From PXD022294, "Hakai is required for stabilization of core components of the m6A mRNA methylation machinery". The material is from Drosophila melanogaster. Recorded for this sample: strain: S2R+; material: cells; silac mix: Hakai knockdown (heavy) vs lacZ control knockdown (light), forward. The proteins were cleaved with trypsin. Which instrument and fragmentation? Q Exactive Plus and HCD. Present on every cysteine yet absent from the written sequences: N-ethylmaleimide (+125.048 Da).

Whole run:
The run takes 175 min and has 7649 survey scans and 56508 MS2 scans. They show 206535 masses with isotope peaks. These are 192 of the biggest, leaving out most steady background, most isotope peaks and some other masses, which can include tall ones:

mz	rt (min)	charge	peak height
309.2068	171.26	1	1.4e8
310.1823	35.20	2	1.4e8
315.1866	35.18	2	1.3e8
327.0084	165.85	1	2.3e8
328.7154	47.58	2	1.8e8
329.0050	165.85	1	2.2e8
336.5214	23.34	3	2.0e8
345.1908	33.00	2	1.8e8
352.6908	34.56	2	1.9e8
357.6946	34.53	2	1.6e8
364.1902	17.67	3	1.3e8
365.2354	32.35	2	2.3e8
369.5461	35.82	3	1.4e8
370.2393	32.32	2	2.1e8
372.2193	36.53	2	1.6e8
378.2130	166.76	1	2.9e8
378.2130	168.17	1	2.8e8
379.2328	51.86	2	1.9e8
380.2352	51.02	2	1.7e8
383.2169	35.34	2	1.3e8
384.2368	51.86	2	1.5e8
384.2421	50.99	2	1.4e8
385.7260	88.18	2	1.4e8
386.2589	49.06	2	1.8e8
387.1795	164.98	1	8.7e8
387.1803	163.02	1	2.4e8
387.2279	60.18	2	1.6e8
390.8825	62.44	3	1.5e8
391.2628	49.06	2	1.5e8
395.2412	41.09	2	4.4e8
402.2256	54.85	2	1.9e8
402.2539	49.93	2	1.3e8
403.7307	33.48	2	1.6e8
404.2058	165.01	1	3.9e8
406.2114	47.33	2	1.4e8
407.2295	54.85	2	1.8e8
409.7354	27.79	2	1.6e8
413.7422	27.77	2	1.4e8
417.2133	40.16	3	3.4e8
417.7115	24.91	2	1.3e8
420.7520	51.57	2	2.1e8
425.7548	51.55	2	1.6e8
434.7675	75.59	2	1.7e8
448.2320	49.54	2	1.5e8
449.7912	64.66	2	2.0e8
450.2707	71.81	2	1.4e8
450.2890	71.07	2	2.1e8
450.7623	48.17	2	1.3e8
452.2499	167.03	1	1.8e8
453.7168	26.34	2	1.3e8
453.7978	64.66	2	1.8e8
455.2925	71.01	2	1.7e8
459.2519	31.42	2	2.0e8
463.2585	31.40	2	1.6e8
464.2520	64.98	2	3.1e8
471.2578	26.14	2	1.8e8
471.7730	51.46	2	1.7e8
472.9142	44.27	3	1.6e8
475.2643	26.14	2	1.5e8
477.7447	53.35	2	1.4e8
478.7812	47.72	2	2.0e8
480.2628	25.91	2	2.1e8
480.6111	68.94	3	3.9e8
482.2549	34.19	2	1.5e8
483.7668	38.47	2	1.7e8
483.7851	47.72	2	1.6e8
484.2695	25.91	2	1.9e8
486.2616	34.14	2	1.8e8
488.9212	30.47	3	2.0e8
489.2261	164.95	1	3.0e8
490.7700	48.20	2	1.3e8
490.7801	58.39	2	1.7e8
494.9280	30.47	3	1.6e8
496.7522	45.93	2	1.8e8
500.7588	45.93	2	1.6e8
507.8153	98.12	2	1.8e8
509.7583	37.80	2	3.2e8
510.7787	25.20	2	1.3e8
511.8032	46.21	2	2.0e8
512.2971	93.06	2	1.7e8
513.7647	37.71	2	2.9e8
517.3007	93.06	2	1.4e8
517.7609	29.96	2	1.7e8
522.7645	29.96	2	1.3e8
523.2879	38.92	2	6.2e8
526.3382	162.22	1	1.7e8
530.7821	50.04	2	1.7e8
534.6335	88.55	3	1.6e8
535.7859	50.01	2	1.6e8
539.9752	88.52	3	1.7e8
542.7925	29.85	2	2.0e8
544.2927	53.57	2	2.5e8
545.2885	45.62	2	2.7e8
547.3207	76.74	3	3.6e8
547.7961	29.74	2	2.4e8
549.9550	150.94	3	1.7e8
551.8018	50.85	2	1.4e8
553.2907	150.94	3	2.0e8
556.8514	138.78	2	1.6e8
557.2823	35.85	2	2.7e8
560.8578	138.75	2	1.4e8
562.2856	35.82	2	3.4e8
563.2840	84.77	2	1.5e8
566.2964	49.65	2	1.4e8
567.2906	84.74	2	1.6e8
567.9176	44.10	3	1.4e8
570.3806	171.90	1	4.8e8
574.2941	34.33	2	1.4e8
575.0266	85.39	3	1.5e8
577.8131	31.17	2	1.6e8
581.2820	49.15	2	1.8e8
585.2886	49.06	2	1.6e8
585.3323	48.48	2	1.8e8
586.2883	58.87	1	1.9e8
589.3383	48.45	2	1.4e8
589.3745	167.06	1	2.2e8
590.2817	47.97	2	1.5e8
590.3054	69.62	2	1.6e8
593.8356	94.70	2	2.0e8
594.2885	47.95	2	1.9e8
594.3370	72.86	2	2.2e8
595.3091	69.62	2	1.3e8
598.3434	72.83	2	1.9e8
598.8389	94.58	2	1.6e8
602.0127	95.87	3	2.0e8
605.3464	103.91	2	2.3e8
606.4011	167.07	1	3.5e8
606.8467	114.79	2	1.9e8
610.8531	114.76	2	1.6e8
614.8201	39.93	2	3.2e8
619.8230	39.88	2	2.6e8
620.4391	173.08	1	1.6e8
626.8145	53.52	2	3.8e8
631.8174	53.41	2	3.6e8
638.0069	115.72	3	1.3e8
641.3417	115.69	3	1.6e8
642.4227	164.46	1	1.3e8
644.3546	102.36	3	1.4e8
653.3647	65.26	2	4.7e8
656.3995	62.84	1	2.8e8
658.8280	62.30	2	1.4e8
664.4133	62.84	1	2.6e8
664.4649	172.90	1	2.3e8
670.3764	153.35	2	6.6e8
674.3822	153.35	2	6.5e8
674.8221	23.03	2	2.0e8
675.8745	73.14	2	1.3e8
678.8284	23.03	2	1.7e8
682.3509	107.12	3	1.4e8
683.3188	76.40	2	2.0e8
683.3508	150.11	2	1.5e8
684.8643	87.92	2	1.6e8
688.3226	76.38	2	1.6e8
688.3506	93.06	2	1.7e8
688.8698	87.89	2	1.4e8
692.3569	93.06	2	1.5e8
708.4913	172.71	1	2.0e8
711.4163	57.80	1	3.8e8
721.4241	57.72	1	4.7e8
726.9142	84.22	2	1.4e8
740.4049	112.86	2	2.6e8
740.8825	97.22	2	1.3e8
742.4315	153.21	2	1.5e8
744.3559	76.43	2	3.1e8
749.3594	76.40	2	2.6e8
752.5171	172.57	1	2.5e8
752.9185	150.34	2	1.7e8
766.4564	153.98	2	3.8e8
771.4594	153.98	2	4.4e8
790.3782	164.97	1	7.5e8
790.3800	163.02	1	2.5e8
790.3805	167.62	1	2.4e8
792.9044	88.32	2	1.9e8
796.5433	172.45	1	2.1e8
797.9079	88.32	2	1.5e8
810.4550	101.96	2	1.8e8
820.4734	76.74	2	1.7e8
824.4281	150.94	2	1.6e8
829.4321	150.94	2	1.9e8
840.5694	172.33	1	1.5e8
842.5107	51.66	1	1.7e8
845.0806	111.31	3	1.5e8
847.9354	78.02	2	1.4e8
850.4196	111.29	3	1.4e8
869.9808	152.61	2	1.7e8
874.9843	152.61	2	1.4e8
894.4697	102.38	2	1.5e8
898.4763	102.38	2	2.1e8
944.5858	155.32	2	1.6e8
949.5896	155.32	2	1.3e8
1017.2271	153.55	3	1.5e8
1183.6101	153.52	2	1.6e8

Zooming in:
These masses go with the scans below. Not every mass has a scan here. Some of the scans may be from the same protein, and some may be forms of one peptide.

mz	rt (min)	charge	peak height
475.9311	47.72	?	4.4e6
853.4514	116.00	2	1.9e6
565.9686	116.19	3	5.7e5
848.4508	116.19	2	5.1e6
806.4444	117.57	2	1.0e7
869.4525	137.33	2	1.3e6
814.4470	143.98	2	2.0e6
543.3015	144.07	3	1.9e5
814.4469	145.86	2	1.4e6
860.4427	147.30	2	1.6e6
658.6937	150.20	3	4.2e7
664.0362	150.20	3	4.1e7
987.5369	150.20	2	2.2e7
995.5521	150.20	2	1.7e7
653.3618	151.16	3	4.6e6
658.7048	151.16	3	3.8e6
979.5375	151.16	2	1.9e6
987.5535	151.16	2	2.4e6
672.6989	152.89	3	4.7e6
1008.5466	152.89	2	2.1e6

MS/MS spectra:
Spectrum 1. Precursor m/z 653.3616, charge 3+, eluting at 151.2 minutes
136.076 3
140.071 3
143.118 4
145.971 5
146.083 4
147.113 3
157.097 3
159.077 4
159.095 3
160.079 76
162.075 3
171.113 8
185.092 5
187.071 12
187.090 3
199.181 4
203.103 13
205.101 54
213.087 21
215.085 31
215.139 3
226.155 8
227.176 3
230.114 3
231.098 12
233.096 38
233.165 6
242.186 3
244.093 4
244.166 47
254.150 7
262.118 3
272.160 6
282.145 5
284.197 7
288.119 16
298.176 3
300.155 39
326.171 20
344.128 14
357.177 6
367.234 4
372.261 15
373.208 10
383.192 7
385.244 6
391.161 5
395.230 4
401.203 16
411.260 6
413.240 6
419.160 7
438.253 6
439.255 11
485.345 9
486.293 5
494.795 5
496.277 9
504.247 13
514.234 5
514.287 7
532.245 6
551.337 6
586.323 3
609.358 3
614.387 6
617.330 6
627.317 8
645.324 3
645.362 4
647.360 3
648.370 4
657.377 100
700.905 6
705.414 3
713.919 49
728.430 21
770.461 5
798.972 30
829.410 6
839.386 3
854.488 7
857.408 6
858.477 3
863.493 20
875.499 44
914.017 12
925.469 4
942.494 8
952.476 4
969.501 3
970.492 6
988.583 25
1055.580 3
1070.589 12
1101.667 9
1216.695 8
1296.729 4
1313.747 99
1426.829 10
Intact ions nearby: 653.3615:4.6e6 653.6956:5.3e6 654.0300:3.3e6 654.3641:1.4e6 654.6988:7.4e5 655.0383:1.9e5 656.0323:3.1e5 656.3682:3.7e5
Identified fragments:
143.118 internal GI-CO
147.113 y1+
159.077 internal EG-CO
171.113 internal GI
185.092 internal PD-CO
187.071 internal EG
199.181 internal IL-CO
203.103 internal TE-CO
205.101 a2+
213.087 internal PD
215.085 b2-H2O+
226.155 y2-H2O+
227.176 internal IL
231.098 internal TE
233.096 b2+
242.186 internal LK
244.093 internal NE
244.166 y2+
262.118 internal FN
282.145 internal EGI-H2O
284.197 internal GIL
288.119 internal TEG
300.155 internal EGI
326.171 internal LPD
344.128 b3-H2O+
357.177 internal NEL
372.261 y3+
391.161 a4+
401.203 internal TEGI
413.240 internal EGIL
419.160 b4+
438.253 y7++
439.255 internal ILPD
485.345 y4+
494.795 y8++
504.247 a5+
514.234 b5-H2O+
532.245 b5+
551.337 y9++
586.323 internal PDILF
614.387 y5+
617.330 a6+
627.317 b6-H2O+
645.324 b6+
647.360 p-H2O+++
648.370 y11-H2O++
657.377 y11++
713.919 y12++
728.430 y6+
770.461 y13++
798.972 y14++
829.410 a8+
854.488 y15-H2O++
857.408 b8+
858.477 y7-NH3+
863.493 y15++
875.499 y7+
914.017 y16++
942.494 a9+
952.476 b9-H2O+
970.492 b9+
988.583 y8+
1101.667 y9+
1216.695 y10+
1296.729 y11-NH3+
1313.747 y11+
1426.829 y12+
Matches:
#1 MTEGILPDILFNELKPK - 99%
From: Peroxisomal multifunctional enzyme type 2 (Mfe2, Q9VXJ0)

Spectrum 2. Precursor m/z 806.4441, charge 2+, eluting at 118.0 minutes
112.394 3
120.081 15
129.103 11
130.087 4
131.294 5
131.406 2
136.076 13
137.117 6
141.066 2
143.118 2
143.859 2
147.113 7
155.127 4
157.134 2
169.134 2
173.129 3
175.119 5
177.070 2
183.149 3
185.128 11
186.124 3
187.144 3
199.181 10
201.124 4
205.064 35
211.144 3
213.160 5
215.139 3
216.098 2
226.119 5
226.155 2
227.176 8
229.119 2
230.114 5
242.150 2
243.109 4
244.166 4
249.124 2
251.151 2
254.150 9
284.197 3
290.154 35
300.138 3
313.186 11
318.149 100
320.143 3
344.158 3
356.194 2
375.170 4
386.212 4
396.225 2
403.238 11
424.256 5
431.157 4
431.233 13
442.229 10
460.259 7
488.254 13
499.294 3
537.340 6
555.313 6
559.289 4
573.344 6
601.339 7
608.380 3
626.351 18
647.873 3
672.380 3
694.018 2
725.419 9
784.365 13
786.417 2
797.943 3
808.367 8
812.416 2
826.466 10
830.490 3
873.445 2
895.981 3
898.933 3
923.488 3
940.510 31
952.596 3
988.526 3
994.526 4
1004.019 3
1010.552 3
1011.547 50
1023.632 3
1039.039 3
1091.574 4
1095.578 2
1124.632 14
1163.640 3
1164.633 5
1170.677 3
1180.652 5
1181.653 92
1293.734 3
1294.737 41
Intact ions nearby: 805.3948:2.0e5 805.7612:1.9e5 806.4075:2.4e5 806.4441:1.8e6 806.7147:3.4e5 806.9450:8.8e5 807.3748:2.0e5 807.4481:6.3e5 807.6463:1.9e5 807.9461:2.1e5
Identified fragments:
141.066 b2-CH4SO+
173.129 internal TV-CO
177.070 a2+
185.128 y1+
199.181 internal LI-CO
201.124 internal TV
205.064 b2+
216.098 internal NT
227.176 internal LI
242.150 internal GLA
254.150 b3-CH4SO+
284.197 internal GLI
290.154 a3+
300.138 b3-H2O+
313.186 y3+
318.149 b3+
356.194 internal GLAN
403.238 a4+
424.256 b5-CH4SO+
431.233 b4+
442.229 y4+
460.259 a5+
488.254 b5+
537.340 b6-CH4SO+
555.313 y5+
573.344 a6+
601.339 b6+
608.380 b7-CH4SO+
626.351 y6+
647.873 y13++
672.380 b7+
725.419 y7+
786.417 b8+
826.466 y8+
923.488 y9-NH3+
940.510 y9+
994.526 y10-NH3+
1011.547 y10+
1124.632 y11+
1163.640 y12-H2O+
1164.633 y12-NH3+
1181.653 y12+
1294.737 y13+
Matches:
#1 M(+15.99)GLIGLANTVAIEGAR(+10.01) - 99%
From: Peroxisomal multifunctional enzyme type 2 (Mfe2, Q9VXJ0)

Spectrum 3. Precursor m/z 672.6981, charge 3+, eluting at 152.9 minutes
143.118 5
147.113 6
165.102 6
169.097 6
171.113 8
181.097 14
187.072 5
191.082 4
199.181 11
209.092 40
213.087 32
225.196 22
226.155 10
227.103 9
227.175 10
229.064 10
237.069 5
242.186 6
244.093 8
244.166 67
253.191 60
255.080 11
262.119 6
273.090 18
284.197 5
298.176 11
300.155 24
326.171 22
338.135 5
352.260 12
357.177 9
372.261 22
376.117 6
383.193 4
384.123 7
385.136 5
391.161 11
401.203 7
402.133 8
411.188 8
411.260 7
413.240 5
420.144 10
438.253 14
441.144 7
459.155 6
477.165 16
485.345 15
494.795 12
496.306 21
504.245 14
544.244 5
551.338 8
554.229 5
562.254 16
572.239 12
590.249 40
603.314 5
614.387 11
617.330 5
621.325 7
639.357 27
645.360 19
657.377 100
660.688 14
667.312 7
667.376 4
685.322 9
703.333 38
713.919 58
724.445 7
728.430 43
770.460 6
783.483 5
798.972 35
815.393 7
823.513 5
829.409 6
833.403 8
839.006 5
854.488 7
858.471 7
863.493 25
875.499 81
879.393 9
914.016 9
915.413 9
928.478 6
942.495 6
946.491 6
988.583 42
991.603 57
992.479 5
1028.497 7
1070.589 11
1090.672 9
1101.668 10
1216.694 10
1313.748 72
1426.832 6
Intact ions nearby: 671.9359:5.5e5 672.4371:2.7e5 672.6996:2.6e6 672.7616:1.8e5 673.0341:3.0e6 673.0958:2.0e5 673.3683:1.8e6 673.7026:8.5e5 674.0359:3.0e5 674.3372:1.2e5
Compared with scan 1, this peptide measures about 58.01 Da heavier. Shared peaks include that scan's y11+, y11++, y12+, y12++, y13++, y14++, y15++ and y16++. Shifted by that mass: scan 1's b4+ to 477.165, b5+ to 590.249, b6+ to 703.333, b8+ to 915.413, b9+ to 1028.497.
Identified fragments:
143.118 internal GI-CO
147.113 y1+
171.113 internal GI
187.072 internal EG
199.181 internal IL-CO
213.087 internal PD
226.155 y2-H2O+
227.103 b2-CH4SO+
227.175 internal IL
242.186 internal LK
244.093 internal NE
244.166 y2+
262.119 internal FN
273.090 b2-H2O+
284.197 internal GIL
300.155 internal EGI
326.171 internal LPD
357.177 internal NEL
372.261 y3+
391.161 internal FNE
401.203 internal TEGI
402.133 b3-H2O+
413.240 internal EGIL
420.144 b3+
438.253 y7++
459.155 b4-H2O+
477.165 b4+
485.345 y4+
494.795 y8++
504.245 internal LFNE
551.338 y9++
562.254 a5+
572.239 b5-H2O+
590.249 b5+
614.387 y5+
657.377 y11++
685.322 b6-H2O+
703.333 b6+
713.919 y12++
728.430 y6+
770.460 y13++
798.972 y14++
854.488 y15-H2O++
858.471 y7-NH3+
863.493 y15++
875.499 y7+
914.016 y16++
915.413 b8+
988.583 y8+
1028.497 b9+
1101.668 y9+
1216.694 y10+
1313.748 y11+
1426.832 y12+
Matches:
#1 (+42.01)-M(+15.99)TEGILPDILFNELKPK - 75%
From: Peroxisomal multifunctional enzyme type 2 (Mfe2, Q9VXJ0), if the peptide is right

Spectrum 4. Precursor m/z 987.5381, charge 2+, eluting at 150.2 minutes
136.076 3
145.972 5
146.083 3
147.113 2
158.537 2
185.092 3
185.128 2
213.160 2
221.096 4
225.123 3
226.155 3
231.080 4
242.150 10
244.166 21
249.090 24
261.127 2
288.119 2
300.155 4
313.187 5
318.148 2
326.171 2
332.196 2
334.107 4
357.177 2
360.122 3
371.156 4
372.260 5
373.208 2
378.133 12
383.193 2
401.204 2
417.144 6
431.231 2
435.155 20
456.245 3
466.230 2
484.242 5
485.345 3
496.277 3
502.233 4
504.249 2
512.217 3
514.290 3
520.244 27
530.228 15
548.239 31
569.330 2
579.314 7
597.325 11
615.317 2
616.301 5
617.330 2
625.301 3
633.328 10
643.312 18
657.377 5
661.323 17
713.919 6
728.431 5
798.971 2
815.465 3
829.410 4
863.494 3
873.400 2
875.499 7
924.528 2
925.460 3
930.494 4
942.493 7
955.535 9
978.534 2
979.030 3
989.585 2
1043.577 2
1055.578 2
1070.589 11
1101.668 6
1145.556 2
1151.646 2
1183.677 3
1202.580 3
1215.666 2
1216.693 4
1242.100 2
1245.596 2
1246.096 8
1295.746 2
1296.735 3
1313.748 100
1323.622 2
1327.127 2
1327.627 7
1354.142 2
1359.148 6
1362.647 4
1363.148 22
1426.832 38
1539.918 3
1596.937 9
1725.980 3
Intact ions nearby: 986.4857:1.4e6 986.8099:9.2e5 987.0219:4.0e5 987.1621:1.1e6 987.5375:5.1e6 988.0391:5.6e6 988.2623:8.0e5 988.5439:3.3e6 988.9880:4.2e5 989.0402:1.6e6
Against scan 1, the neutral mass is about 16.00 Da heavier. Shared peaks include scan 1's y9+, y10+, y11+, y11++, y12+, y12++, y14++ and y15++. Moved by the same mass: scan 1's b2+ to 249.090, b4+ to 435.155, b5+ to 548.239, b6+ to 661.323, b8+ to 873.400.
Identified fragments:
147.113 y1+
185.092 b2-CH4SO+
221.096 a2+
226.155 y2-H2O+
231.080 b2-H2O+
244.166 y2+
249.090 b2+
288.119 internal TEG
300.155 internal EGI
326.171 internal LPD
357.177 internal NEL
360.122 b3-H2O+
371.156 b4-CH4SO+
372.260 y3+
378.133 b3+
401.204 internal TEGI
417.144 b4-H2O+
435.155 b4+
484.242 b5-CH4SO+
485.345 y4+
504.249 internal LFNE
520.244 a5+
530.228 b5-H2O+
548.239 b5+
597.325 b6-CH4SO+
633.328 a6+
643.312 b6-H2O+
657.377 y11++
661.323 b6+
713.919 y12++
728.431 y6+
798.971 y14++
863.494 y15++
873.400 b8+
875.499 y7+
955.535 p-CH4SO++
978.534 p-H2O++
979.030 p-NH3++
1101.668 y9+
1216.693 y10+
1295.746 y11-H2O+
1313.748 y11+
1426.832 y12+
1539.918 y13+
1596.937 y14+
1725.980 y15+
Matches:
#1 M(+15.99)TEGILPDILFNELKPK - 99%
From: Peroxisomal multifunctional enzyme type 2 (Mfe2, Q9VXJ0)

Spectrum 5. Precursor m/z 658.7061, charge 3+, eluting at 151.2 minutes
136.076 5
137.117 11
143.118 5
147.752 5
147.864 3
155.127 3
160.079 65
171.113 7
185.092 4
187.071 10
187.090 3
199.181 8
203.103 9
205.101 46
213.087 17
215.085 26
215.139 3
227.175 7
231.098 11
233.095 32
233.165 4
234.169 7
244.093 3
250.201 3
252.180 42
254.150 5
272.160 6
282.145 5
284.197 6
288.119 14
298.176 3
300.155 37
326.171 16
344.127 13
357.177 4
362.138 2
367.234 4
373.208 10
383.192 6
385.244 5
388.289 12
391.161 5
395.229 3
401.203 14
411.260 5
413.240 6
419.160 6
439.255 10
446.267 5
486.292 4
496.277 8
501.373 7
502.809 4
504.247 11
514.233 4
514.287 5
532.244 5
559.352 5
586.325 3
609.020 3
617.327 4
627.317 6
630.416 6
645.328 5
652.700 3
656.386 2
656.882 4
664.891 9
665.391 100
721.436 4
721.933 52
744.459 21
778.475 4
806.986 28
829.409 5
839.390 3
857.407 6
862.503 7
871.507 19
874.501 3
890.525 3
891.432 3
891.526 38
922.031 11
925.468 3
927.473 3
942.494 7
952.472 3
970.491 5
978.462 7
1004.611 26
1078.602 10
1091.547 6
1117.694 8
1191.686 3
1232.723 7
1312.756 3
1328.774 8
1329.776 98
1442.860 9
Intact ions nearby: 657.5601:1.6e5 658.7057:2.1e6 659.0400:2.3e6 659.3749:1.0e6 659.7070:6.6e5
Against scan 1, the neutral mass is about 16.03 Da heavier. Recurring here: scan 1's b2+, b4+, b5+, b6+, b8+ and b9+. Moved by the same mass: that scan's y3+ to 388.289, y4+ to 501.373, y5+ to 630.416, y6+ to 744.459, y7+ to 891.526.
Identified fragments:
137.117 y1-H2O+
143.118 internal GI-CO
155.127 y1+
171.113 internal GI
185.092 internal PD-CO
187.071 internal EG
199.181 internal IL-CO
203.103 internal TE-CO
205.101 a2+
213.087 internal PD
215.085 b2-H2O+
227.175 internal IL
231.098 internal TE
233.095 b2+
234.169 y2-H2O+
244.093 internal NE
250.201 internal LK(+8.01)
252.180 y2+
282.145 internal EGI-H2O
284.197 internal GIL
288.119 internal TEG
300.155 internal EGI
326.171 internal LPD
344.127 b3-H2O+
357.177 internal NEL
362.138 b3+
388.289 y3+
391.161 a4+
401.203 internal TEGI
413.240 internal EGIL
419.160 b4+
439.255 internal ILPD
446.267 y7++
501.373 y4+
502.809 y8++
504.247 a5+
514.233 b5-H2O+
532.244 b5+
559.352 y9++
586.325 internal PDILF
627.317 b6-H2O+
630.416 y5+
645.328 b6+
652.700 p-H2O+++
656.386 y11-H2O++
656.882 y11-NH3++
665.391 y11++
721.933 y12++
744.459 y6+
778.475 y13++
806.986 y14++
829.409 a8+
839.390 b8-H2O+
857.407 b8+
862.503 y15-H2O++
871.507 y15++
874.501 y7-NH3+
891.526 y7+
922.031 y16++
942.494 a9+
952.472 b9-H2O+
970.491 b9+
1004.611 y8+
1117.694 y9+
1232.723 y10+
1312.756 y11-NH3+
1329.776 y11+
1442.860 y12+
Matches:
#1 MTEGILPDILFNELK(+8.01)PK(+8.01) - 99%
From: Peroxisomal multifunctional enzyme type 2 (Mfe2, Q9VXJ0)

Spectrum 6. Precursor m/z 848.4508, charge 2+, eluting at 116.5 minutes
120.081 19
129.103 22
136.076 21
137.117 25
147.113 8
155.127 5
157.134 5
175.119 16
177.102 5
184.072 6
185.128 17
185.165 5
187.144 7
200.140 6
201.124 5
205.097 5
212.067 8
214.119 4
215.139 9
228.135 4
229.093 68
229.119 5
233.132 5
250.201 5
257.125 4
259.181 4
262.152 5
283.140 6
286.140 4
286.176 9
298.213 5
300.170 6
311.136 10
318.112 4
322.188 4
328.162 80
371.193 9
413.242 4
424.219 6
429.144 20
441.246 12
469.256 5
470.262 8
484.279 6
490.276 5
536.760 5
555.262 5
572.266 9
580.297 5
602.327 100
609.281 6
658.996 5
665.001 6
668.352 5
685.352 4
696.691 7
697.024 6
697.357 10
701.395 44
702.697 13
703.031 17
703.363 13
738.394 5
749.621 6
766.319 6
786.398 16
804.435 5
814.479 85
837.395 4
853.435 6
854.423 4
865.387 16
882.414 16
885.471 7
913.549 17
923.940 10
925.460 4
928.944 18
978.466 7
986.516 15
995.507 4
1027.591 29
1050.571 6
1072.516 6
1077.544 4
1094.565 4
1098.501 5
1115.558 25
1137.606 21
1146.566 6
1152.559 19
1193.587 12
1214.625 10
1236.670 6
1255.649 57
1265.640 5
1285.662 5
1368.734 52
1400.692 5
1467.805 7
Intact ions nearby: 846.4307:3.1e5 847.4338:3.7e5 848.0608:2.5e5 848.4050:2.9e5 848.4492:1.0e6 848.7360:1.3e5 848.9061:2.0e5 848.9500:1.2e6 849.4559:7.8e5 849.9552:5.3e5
Identified fragments:
175.119 y1+
212.067 b2-NH3+
214.119 internal NV
229.093 b2+
262.152 y2+
300.170 a3+
311.136 b3-NH3+
328.162 b3+
424.219 b4-NH3+
441.246 b4+
555.262 internal NVLC
602.327 y6+
701.395 y7+
766.319 b6-NH3+
814.479 y8+
854.423 a7+
865.387 b7-NH3+
882.414 b7+
913.549 y9+
978.466 b8-NH3+
995.507 b8+
1027.591 y10+
1077.544 b9-NH3+
1094.565 b9+
1255.649 y11+
1368.734 y12+
1467.805 y13+
Matches:
#1 NNVLCNVIVPTAASR - 99%
From: Peroxisomal multifunctional enzyme type 2 (Mfe2, Q9VXJ0)

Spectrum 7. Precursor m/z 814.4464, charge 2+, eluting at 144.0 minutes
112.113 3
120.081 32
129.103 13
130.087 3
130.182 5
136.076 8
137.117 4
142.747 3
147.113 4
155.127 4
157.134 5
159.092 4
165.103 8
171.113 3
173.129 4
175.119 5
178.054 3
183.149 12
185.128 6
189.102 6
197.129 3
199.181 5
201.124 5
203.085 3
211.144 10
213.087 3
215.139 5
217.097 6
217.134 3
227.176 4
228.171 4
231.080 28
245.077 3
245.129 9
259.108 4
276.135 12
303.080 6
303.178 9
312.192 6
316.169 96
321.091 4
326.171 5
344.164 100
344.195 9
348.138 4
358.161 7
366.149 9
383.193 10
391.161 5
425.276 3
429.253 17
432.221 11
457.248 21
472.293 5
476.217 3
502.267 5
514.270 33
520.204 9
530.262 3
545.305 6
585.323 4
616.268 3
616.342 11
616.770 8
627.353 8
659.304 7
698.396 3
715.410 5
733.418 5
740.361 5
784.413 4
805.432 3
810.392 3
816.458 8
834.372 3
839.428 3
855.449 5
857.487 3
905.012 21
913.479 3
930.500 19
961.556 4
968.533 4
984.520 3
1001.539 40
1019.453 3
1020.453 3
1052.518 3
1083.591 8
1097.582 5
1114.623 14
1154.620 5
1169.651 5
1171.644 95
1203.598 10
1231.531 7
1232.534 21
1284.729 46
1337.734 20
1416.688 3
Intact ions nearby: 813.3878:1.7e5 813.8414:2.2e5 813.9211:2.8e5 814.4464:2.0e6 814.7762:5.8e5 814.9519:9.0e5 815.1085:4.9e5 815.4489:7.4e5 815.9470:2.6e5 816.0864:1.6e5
Identified fragments:
157.134 internal LA-CO
171.113 internal GL
173.129 internal TV-CO
175.119 y1+
185.128 internal LA
199.181 internal LI-CO
201.124 internal TV
203.085 a2+
227.176 internal LI
231.080 b2+
303.178 y3+
316.169 a3+
344.164 b3+
429.253 a4+
432.221 y4+
457.248 b4+
514.270 b5+
545.305 y5+
616.342 y6+
627.353 b6+
698.396 b7+
715.410 y7+
816.458 y8+
913.479 b9+
930.500 y9+
984.520 y10-NH3+
1001.539 y10+
1083.591 b11+
1114.623 y11+
1154.620 y12-NH3+
1171.644 y12+
1284.729 y13+
Matches:
#1 (+42.01)-MGLIGLANTVAIEGAR - 90%
From: Peroxisomal multifunctional enzyme type 2 (Mfe2, Q9VXJ0)

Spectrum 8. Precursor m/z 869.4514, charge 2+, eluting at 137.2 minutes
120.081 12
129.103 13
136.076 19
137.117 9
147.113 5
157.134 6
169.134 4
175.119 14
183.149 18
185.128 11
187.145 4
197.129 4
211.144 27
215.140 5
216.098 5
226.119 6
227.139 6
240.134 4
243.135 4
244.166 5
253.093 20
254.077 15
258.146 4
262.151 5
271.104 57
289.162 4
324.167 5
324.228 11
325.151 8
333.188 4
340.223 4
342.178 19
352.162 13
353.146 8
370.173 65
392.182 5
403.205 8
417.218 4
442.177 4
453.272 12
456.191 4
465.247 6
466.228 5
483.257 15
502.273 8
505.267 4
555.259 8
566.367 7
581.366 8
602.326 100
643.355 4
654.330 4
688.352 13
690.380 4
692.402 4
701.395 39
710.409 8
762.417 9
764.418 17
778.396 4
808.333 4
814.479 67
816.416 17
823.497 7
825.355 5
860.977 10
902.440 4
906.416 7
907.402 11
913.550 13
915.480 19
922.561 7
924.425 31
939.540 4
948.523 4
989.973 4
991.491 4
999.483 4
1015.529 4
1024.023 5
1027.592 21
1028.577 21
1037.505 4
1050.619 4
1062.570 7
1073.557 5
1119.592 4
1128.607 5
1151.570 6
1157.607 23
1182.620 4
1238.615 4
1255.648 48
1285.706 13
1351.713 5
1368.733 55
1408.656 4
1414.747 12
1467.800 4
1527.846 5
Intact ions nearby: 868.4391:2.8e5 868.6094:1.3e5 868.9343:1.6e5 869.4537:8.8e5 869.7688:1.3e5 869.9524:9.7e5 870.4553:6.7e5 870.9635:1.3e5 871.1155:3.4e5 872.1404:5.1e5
Identified fragments: no assignments
Matches: no reliable match

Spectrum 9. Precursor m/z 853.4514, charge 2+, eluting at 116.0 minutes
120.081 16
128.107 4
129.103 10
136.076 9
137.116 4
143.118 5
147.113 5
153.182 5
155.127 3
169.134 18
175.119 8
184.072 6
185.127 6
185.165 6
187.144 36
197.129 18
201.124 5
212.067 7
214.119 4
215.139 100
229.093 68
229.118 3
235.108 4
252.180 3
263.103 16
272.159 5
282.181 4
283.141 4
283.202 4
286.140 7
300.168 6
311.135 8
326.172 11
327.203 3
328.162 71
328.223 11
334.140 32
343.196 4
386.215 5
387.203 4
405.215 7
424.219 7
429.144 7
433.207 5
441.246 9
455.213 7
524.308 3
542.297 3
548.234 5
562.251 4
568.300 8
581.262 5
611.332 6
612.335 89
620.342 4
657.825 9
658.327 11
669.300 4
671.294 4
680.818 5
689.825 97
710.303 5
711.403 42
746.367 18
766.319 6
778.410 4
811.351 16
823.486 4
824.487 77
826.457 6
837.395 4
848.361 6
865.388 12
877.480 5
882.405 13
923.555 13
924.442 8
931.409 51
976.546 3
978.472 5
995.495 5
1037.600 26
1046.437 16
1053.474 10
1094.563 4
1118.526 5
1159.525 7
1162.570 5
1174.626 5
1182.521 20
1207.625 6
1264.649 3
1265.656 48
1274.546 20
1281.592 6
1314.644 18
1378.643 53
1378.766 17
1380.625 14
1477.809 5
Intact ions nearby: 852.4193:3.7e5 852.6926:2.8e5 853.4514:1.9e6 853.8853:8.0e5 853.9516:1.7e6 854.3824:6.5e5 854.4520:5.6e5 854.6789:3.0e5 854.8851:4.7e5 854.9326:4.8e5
Compared with scan 6, the neutral mass is about 10.00 Da heavier. The peaks in common include that scan's b2+, b3+, b4+, b8+ and b9+. Shifted by that mass: scan 6's y2+ to 272.159, y6+ to 612.335, y7+ to 711.403, y8+ to 824.487, y9+ to 923.555.
Identified fragments:
185.127 y1+
212.067 b2-NH3+
229.093 b2+
272.159 y2+
300.168 a3+
311.135 b3-NH3+
326.172 y3-NH3+
327.203 internal NVL
328.162 b3+
343.196 y3+
424.219 b4-NH3+
441.246 b4+
612.335 y6+
669.300 b5+
711.403 y7+
766.319 b6-NH3+
824.487 y8+
865.388 b7-NH3+
923.555 y9+
978.472 b8-NH3+
995.495 b8+
1037.600 y10+
1094.563 b9+
1265.656 y11+
1477.809 y13+
Matches:
#1 NNVLCNVIVPTAASR(+10.01) - 99%
From: Peroxisomal multifunctional enzyme type 2 (Mfe2, Q9VXJ0)

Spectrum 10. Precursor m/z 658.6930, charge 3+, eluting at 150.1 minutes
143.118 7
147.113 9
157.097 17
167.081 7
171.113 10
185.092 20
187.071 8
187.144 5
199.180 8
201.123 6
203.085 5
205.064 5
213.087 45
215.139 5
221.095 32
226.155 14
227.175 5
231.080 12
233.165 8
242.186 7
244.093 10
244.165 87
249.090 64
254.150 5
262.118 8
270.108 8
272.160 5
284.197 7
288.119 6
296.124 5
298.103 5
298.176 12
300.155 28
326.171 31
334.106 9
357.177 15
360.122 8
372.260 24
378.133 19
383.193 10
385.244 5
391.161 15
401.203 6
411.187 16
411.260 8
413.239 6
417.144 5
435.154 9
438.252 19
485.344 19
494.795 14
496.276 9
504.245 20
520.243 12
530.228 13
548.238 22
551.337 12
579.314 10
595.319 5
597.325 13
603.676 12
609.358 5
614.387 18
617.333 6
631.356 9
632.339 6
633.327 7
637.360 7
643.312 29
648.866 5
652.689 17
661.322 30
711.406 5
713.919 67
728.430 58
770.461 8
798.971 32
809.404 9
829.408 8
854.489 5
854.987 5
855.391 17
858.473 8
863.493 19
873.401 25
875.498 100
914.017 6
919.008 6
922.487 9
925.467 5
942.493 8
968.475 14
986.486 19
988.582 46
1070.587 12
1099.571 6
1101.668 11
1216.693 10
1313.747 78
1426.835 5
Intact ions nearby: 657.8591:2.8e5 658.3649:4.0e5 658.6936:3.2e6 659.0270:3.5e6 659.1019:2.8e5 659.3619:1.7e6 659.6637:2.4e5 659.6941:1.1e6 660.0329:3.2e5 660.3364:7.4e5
Same neutral mass as scan 4, in a different charge state and at about the same time. Shared peaks include scan 4's y7+, y9+, y10+, y11+, y12+, y12++, y14++ and y15++.
Identified fragments:
143.118 internal GI-CO
147.113 y1+
171.113 internal GI
185.092 b2-CH4SO+
187.071 internal EG
199.180 internal IL-CO
213.087 internal PD
221.095 a2+
226.155 y2-H2O+
227.175 internal IL
231.080 b2-H2O+
242.186 internal LK
244.093 internal NE
244.165 y2+
249.090 b2+
262.118 internal FN
270.108 internal TEG-H2O
284.197 internal GIL
288.119 internal TEG
300.155 internal EGI
326.171 internal LPD
357.177 internal NEL
360.122 b3-H2O+
372.260 y3+
378.133 b3+
391.161 internal FNE
401.203 internal TEGI
413.239 internal EGIL
417.144 b4-H2O+
435.154 b4+
438.252 y7++
485.344 y4+
494.795 y8++
504.245 internal LFNE
520.243 a5+
530.228 b5-H2O+
548.238 b5+
551.337 y9++
597.325 b6-CH4SO+
614.387 y5+
633.327 a6+
637.360 p-CH4SO+++
643.312 b6-H2O+
648.866 y11-NH3++
652.689 p-H2O+++
661.322 b6+
711.406 y6-NH3+
713.919 y12++
728.430 y6+
770.461 y13++
798.971 y14++
809.404 b8-CH4SO+
854.489 y15-H2O++
854.987 y15-NH3++
855.391 b8-H2O+
858.473 y7-NH3+
863.493 y15++
873.401 b8+
875.498 y7+
914.017 y16++
922.487 b9-CH4SO+
968.475 b9-H2O+
986.486 b9+
988.582 y8+
1099.571 b10+
1101.668 y9+
1216.693 y10+
1313.747 y11+
1426.835 y12+
Matches:
#1 M(+15.99)TEGILPDILFNELKPK - 99%
From: Peroxisomal multifunctional enzyme type 2 (Mfe2, Q9VXJ0)

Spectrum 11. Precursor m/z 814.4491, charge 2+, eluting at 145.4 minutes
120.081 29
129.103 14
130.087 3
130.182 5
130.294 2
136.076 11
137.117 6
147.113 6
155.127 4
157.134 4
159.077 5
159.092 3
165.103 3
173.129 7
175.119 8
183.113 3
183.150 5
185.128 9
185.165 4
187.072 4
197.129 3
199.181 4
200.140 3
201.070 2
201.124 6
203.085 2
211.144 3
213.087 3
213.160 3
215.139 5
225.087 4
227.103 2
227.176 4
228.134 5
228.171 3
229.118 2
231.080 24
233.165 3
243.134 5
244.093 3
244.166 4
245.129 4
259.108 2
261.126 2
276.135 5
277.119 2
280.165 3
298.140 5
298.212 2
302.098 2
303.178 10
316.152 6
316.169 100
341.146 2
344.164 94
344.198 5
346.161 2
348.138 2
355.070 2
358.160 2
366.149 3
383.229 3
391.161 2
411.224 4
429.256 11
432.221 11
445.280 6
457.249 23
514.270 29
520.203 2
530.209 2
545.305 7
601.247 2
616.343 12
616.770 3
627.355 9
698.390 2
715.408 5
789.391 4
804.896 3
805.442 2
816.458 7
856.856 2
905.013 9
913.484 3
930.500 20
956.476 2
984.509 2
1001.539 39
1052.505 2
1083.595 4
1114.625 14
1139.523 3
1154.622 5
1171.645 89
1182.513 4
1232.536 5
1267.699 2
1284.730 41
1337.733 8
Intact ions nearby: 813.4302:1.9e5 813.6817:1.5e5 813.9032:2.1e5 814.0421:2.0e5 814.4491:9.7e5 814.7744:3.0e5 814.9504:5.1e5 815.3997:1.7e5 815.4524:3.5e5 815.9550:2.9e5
The same precursor as scan 7. A modification may sit on another residue here, which would move the fragments between the two sites. Recurring here: that scan's y6+, y7+, y8+, y9+, y10+, y11+, y12+ and y13+.
Identified fragments:
157.134 internal LA-CO
159.077 internal EG-CO
173.129 internal TV-CO
175.119 y1+
183.113 internal TV-H2O
185.128 internal LA
187.072 internal EG
199.181 internal LI-CO
201.124 internal TV
203.085 a2+
215.139 internal IE-CO
227.176 internal LI
231.080 b2+
243.134 internal IE
280.165 b3-CH4SO+
303.178 y3+
316.169 a3+
344.164 b3+
429.256 a4+
432.221 y4+
457.249 b4+
514.270 b5+
545.305 y5+
616.343 y6+
627.355 b6+
698.390 b7+
715.408 y7+
805.442 p-H2O++
816.458 y8+
913.484 b9+
930.500 y9+
984.509 y10-NH3+
1001.539 y10+
1083.595 b11+
1114.625 y11+
1154.622 y12-NH3+
1171.645 y12+
1267.699 y13-NH3+
1284.730 y13+
Matches:
#1 (+26.02)-M(+15.99)GLIGLANTVAIEGAR - 90%
From: Peroxisomal multifunctional enzyme type 2 (Mfe2, Q9VXJ0)

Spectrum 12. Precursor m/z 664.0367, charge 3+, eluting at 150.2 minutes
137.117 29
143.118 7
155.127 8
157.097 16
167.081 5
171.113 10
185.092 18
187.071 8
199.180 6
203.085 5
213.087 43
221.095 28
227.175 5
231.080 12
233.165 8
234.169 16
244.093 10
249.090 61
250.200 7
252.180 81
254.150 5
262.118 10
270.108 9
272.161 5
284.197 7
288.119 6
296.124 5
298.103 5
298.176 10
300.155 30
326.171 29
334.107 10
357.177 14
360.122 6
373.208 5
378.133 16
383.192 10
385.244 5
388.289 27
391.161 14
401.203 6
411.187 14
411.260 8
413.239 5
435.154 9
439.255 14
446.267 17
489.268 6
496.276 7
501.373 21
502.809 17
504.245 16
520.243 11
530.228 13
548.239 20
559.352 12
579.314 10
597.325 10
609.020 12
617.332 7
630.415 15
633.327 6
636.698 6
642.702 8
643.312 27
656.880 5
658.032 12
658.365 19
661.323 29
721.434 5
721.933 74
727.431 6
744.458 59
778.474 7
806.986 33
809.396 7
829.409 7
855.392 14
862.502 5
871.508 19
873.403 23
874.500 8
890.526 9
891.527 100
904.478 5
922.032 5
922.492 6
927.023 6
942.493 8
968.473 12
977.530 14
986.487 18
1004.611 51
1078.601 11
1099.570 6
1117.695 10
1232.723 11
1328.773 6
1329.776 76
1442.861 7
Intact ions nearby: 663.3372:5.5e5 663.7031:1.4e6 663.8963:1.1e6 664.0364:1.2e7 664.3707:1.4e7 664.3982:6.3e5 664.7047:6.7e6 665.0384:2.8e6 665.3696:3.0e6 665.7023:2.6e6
Relative to scan 5, this peptide measures about 15.99 Da heavier. The peaks in common include scan 5's y10+, y11+, y12+, y12++, y13++, y14++, y15++ and y16++. Shifted by that mass: that scan's b2+ to 249.090, b3+ to 378.133, b4+ to 435.154, b5+ to 548.239, b6+ to 661.323.
Identified fragments:
137.117 y1-H2O+
143.118 internal GI-CO
155.127 y1+
171.113 internal GI
185.092 b2-CH4SO+
187.071 internal EG
199.180 internal IL-CO
213.087 internal PD
221.095 a2+
227.175 internal IL
231.080 b2-H2O+
234.169 y2-H2O+
244.093 internal NE
249.090 b2+
250.200 internal LK(+8.01)
252.180 y2+
262.118 internal FN
270.108 internal TEG-H2O
284.197 internal GIL
288.119 internal TEG
300.155 internal EGI
326.171 internal LPD
357.177 internal NEL
360.122 b3-H2O+
378.133 b3+
388.289 y3+
391.161 internal FNE
401.203 internal TEGI
413.239 internal EGIL
435.154 b4+
439.255 internal ILPD
446.267 y7++
489.268 internal DILF
501.373 y4+
502.809 y8++
504.245 internal LFNE
520.243 a5+
530.228 b5-H2O+
548.239 b5+
559.352 y9++
597.325 b6-CH4SO+
630.415 y5+
633.327 a6+
642.702 p-CH4SO+++
643.312 b6-H2O+
656.880 y11-NH3++
658.032 p-H2O+++
658.365 p-NH3+++
661.323 b6+
721.933 y12++
727.431 y6-NH3+
744.458 y6+
778.474 y13++
806.986 y14++
855.392 b8-H2O+
862.502 y15-H2O++
871.508 y15++
873.403 b8+
874.500 y7-NH3+
891.527 y7+
922.032 y16++
922.492 b9-CH4SO+
968.473 b9-H2O+
986.487 b9+
1004.611 y8+
1099.570 b10+
1117.695 y9+
1232.723 y10+
1329.776 y11+
1442.861 y12+
Matches:
#1 M(+15.99)TEGILPDILFNELK(+8.01)PK(+8.01) - 99%
From: Peroxisomal multifunctional enzyme type 2 (Mfe2, Q9VXJ0)

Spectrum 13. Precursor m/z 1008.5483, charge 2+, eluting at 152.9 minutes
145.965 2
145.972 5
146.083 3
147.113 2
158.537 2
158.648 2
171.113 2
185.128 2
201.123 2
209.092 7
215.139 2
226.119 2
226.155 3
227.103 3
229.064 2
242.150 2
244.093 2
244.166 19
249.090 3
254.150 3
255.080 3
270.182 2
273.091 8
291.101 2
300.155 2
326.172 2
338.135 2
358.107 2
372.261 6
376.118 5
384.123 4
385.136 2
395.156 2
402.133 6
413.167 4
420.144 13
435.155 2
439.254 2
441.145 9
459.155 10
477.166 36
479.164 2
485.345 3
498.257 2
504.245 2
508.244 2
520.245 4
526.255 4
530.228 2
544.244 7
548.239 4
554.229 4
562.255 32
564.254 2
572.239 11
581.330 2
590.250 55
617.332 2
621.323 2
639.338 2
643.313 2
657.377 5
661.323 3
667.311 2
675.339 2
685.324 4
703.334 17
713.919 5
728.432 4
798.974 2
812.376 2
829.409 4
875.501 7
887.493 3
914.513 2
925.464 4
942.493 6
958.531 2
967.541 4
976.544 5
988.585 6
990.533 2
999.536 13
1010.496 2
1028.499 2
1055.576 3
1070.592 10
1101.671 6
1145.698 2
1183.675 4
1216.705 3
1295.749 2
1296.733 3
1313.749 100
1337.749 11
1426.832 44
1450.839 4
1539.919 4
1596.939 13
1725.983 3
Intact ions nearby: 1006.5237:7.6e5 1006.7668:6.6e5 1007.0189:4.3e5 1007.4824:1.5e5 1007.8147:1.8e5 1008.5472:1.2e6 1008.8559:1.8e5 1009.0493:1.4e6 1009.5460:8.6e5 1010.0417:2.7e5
Against scan 4, the neutral mass is about 42.02 Da heavier. Recurring here: scan 4's y11+, y11++, y12+, y12++, y13+, y14+, y14++ and y15+. Shifted by that mass: scan 4's b3+ to 420.144, b4+ to 477.166, b5+ to 590.250, b6+ to 703.334.
Identified fragments:
147.113 y1+
171.113 internal GI
226.155 y2-H2O+
227.103 b2-CH4SO+
244.093 internal NE
244.166 y2+
273.091 b2-H2O+
291.101 b2+
300.155 internal EGI
326.172 internal LPD
372.261 y3+
402.133 b3-H2O+
413.167 b4-CH4SO+
420.144 b3+
439.254 internal ILPD
459.155 b4-H2O+
477.166 b4+
485.345 y4+
504.245 internal LFNE
526.255 b5-CH4SO+
562.255 a5+
572.239 b5-H2O+
590.250 b5+
639.338 b6-CH4SO+
657.377 y11++
675.339 a6+
685.324 b6-H2O+
703.334 b6+
713.919 y12++
728.432 y6+
798.974 y14++
875.501 y7+
976.544 p-CH4SO++
988.585 y8+
999.536 p-H2O++
1010.496 b9-H2O+
1028.499 b9+
1101.671 y9+
1216.705 y10+
1295.749 y11-H2O+
1296.733 y11-NH3+
1313.749 y11+
1426.832 y12+
1539.919 y13+
1596.939 y14+
1725.983 y15+
Matches:
#1 (+42.01)-M(+15.99)TEGILPDILFNELKPK - 85%
From: Peroxisomal multifunctional enzyme type 2 (Mfe2, Q9VXJ0)

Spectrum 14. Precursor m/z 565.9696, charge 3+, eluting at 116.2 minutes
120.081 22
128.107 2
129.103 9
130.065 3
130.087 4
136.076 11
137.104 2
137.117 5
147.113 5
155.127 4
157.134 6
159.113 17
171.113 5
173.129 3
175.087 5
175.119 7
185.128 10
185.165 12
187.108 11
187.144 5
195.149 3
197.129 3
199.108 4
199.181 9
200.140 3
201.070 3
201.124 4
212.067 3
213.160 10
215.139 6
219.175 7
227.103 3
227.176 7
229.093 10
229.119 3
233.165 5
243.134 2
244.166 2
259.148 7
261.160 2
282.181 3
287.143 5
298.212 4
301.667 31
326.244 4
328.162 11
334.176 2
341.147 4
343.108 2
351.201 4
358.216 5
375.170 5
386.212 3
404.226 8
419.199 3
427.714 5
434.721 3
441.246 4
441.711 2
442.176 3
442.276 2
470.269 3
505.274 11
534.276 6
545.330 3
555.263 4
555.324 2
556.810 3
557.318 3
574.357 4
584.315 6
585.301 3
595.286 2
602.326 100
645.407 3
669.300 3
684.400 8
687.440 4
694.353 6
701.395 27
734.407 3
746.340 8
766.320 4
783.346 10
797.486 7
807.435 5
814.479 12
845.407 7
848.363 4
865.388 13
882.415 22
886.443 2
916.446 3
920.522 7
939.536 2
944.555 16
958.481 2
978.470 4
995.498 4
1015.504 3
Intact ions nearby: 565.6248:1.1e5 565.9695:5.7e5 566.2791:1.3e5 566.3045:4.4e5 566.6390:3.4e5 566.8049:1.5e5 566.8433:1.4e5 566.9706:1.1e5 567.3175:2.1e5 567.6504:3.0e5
The same neutral mass as scan 6, in a different charge state and at about the same time. Shared peaks include that scan's b3+, b4+, b7+, b8+, y1+, y6+, y7+ and y8+.
Identified fragments:
171.113 internal PT-CO
175.119 y1+
185.165 internal VL-CO
197.129 internal VP
199.108 internal PT
212.067 b2-NH3+
213.160 internal VL
229.093 b2+
301.667 y6++
328.162 b3+
343.108 internal CN
351.201 y7++
386.212 y4-H2O+
404.226 y4+
441.246 b4+
442.176 internal CNV
505.274 y5+
555.263 internal NVLC
584.315 y6-H2O+
585.301 y6-NH3+
602.326 y6+
669.300 b5+
701.395 y7+
734.407 y13++
766.320 b6-NH3+
783.346 b6+
814.479 y8+
865.388 b7-NH3+
882.415 b7+
978.470 b8-NH3+
995.498 b8+
Matches:
#1 NNVLCNVIVPTAASR - 99%
From: Peroxisomal multifunctional enzyme type 2 (Mfe2, Q9VXJ0)

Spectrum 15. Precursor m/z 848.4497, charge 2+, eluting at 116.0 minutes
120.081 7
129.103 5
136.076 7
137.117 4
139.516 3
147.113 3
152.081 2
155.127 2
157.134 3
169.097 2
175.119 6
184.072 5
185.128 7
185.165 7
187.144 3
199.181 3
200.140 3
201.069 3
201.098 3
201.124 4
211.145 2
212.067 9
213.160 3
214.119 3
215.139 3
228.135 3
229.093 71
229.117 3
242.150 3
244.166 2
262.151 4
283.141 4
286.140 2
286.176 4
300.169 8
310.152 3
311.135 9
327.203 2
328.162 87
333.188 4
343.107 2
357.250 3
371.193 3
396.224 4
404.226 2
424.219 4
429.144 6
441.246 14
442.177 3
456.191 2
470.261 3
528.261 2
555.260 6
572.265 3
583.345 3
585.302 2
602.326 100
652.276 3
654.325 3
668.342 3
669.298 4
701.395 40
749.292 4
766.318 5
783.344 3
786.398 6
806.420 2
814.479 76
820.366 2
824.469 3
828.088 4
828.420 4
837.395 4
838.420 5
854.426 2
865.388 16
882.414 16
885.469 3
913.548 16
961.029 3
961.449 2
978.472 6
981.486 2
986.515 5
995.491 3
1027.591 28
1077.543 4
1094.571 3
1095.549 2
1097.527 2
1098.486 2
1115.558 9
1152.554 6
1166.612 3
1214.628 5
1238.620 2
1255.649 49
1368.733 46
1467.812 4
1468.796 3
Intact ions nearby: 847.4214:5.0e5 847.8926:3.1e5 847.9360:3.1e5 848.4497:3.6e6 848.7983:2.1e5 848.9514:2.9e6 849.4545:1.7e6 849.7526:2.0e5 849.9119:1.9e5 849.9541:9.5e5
The same neutral mass as scan 14, in a different charge state and at about the same time. Recurring here: scan 14's b6+, b7+, b8+, y1+, y4+, y6+, y7+ and y8+.
Identified fragments:
175.119 y1+
185.165 internal VL-CO
201.098 a2+
212.067 b2-NH3+
213.160 internal VL
214.119 internal NV
229.093 b2+
262.151 y2+
300.169 a3+
310.152 b3-H2O+
311.135 b3-NH3+
327.203 internal NVL
328.162 b3+
333.188 y3+
343.107 internal CN
404.226 y4+
424.219 b4-NH3+
441.246 b4+
442.177 internal CNV
456.191 internal LCN
555.260 internal NVLC
585.302 y6-NH3+
602.326 y6+
652.276 b5-NH3+
669.298 b5+
701.395 y7+
766.318 b6-NH3+
783.344 b6+
814.479 y8+
854.426 a7+
865.388 b7-NH3+
882.414 b7+
913.548 y9+
978.472 b8-NH3+
995.491 b8+
1027.591 y10+
1077.543 b9-NH3+
1094.571 b9+
1238.620 y11-NH3+
1255.649 y11+
1368.733 y12+
1467.812 y13+
Matches:
#1 NNVLCNVIVPTAASR - 99%
From: Peroxisomal multifunctional enzyme type 2 (Mfe2, Q9VXJ0)

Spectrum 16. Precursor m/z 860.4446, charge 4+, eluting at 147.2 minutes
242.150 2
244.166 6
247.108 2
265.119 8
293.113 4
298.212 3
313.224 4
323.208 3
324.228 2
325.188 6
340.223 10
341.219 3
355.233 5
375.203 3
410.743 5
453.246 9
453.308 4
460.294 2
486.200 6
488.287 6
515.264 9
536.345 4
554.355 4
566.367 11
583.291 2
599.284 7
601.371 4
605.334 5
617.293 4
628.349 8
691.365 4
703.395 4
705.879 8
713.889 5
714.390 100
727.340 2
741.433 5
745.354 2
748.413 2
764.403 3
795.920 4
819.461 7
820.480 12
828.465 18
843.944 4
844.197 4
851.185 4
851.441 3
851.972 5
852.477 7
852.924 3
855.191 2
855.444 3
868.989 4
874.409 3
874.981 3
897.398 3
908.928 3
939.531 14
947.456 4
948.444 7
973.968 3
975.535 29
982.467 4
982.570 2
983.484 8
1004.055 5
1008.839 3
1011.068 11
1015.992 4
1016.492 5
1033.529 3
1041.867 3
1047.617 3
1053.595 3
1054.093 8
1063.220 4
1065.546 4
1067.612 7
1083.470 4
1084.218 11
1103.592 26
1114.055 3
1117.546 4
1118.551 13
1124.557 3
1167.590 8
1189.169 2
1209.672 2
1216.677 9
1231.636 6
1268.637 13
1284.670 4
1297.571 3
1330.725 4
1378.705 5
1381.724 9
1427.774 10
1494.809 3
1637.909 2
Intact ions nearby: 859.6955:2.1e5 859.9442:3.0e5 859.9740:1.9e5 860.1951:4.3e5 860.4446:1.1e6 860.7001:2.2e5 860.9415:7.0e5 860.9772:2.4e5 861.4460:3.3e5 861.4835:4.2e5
Identified fragments:
605.334 b12++
703.395 b14++
855.191 p-H2O++++
855.444 p-NH3++++
874.981 b17++
897.398 y8+
908.928 y15++
1015.992 y17++
1016.492 y17++ M+1
1083.470 y9+
1084.218 y29+++
1114.055 y19++
1118.551 y10-CH4SO+
1297.571 y11+
Matches:
#1 GKGAVLRPSLDDPVTIEYVKDVWSNVTDM(+15.99)SK selected as M+3 - 80%
From: Peroxisomal multifunctional enzyme type 2 (Mfe2, Q9VXJ0), if the peptide is right

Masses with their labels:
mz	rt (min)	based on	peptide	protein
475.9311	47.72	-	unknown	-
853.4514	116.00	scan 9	NNVLCNVIVPTAASR(+10.01)	Mfe2
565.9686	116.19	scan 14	NNVLCNVIVPTAASR	Mfe2
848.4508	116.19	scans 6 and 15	NNVLCNVIVPTAASR	Mfe2
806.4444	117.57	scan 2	M(+15.99)GLIGLANTVAIEGAR(+10.01)	Mfe2
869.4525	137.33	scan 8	unknown	-
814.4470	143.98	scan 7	(+42.01)-MGLIGLANTVAIEGAR	Mfe2
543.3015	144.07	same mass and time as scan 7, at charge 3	(+42.01)-MGLIGLANTVAIEGAR	Mfe2
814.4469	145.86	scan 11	(+26.02)-M(+15.99)GLIGLANTVAIEGAR	Mfe2
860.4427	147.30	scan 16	GKGAVLRPSLDDPVTIEYVKDVWSNVTDM(+15.99)SK selected as M+3 (uncertain)	Mfe2, if the peptide is right
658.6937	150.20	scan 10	M(+15.99)TEGILPDILFNELKPK	Mfe2
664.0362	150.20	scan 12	M(+15.99)TEGILPDILFNELK(+8.01)PK(+8.01)	Mfe2
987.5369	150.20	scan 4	M(+15.99)TEGILPDILFNELKPK	Mfe2
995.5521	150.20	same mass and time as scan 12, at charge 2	M(+15.99)TEGILPDILFNELK(+8.01)PK(+8.01)	Mfe2
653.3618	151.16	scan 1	MTEGILPDILFNELKPK	Mfe2
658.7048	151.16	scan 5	MTEGILPDILFNELK(+8.01)PK(+8.01)	Mfe2
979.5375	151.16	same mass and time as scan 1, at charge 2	MTEGILPDILFNELKPK	Mfe2
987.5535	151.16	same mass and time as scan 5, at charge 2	MTEGILPDILFNELK(+8.01)PK(+8.01)	Mfe2
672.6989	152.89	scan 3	(+42.01)-M(+15.99)TEGILPDILFNELKPK (uncertain)	Mfe2, if the peptide is right
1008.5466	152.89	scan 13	(+42.01)-M(+15.99)TEGILPDILFNELKPK	Mfe2

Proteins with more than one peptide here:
- Scans 1, 2, 4, 5, 6, 7, 9, 10, 11, 12, 13, 14 and 15: 3 peptides of Peroxisomal multifunctional enzyme type 2 (Mfe2, Q9VXJ0). These scans cover residues 172-219 of its 598 residues. Scans 3 and 16 may belong here too.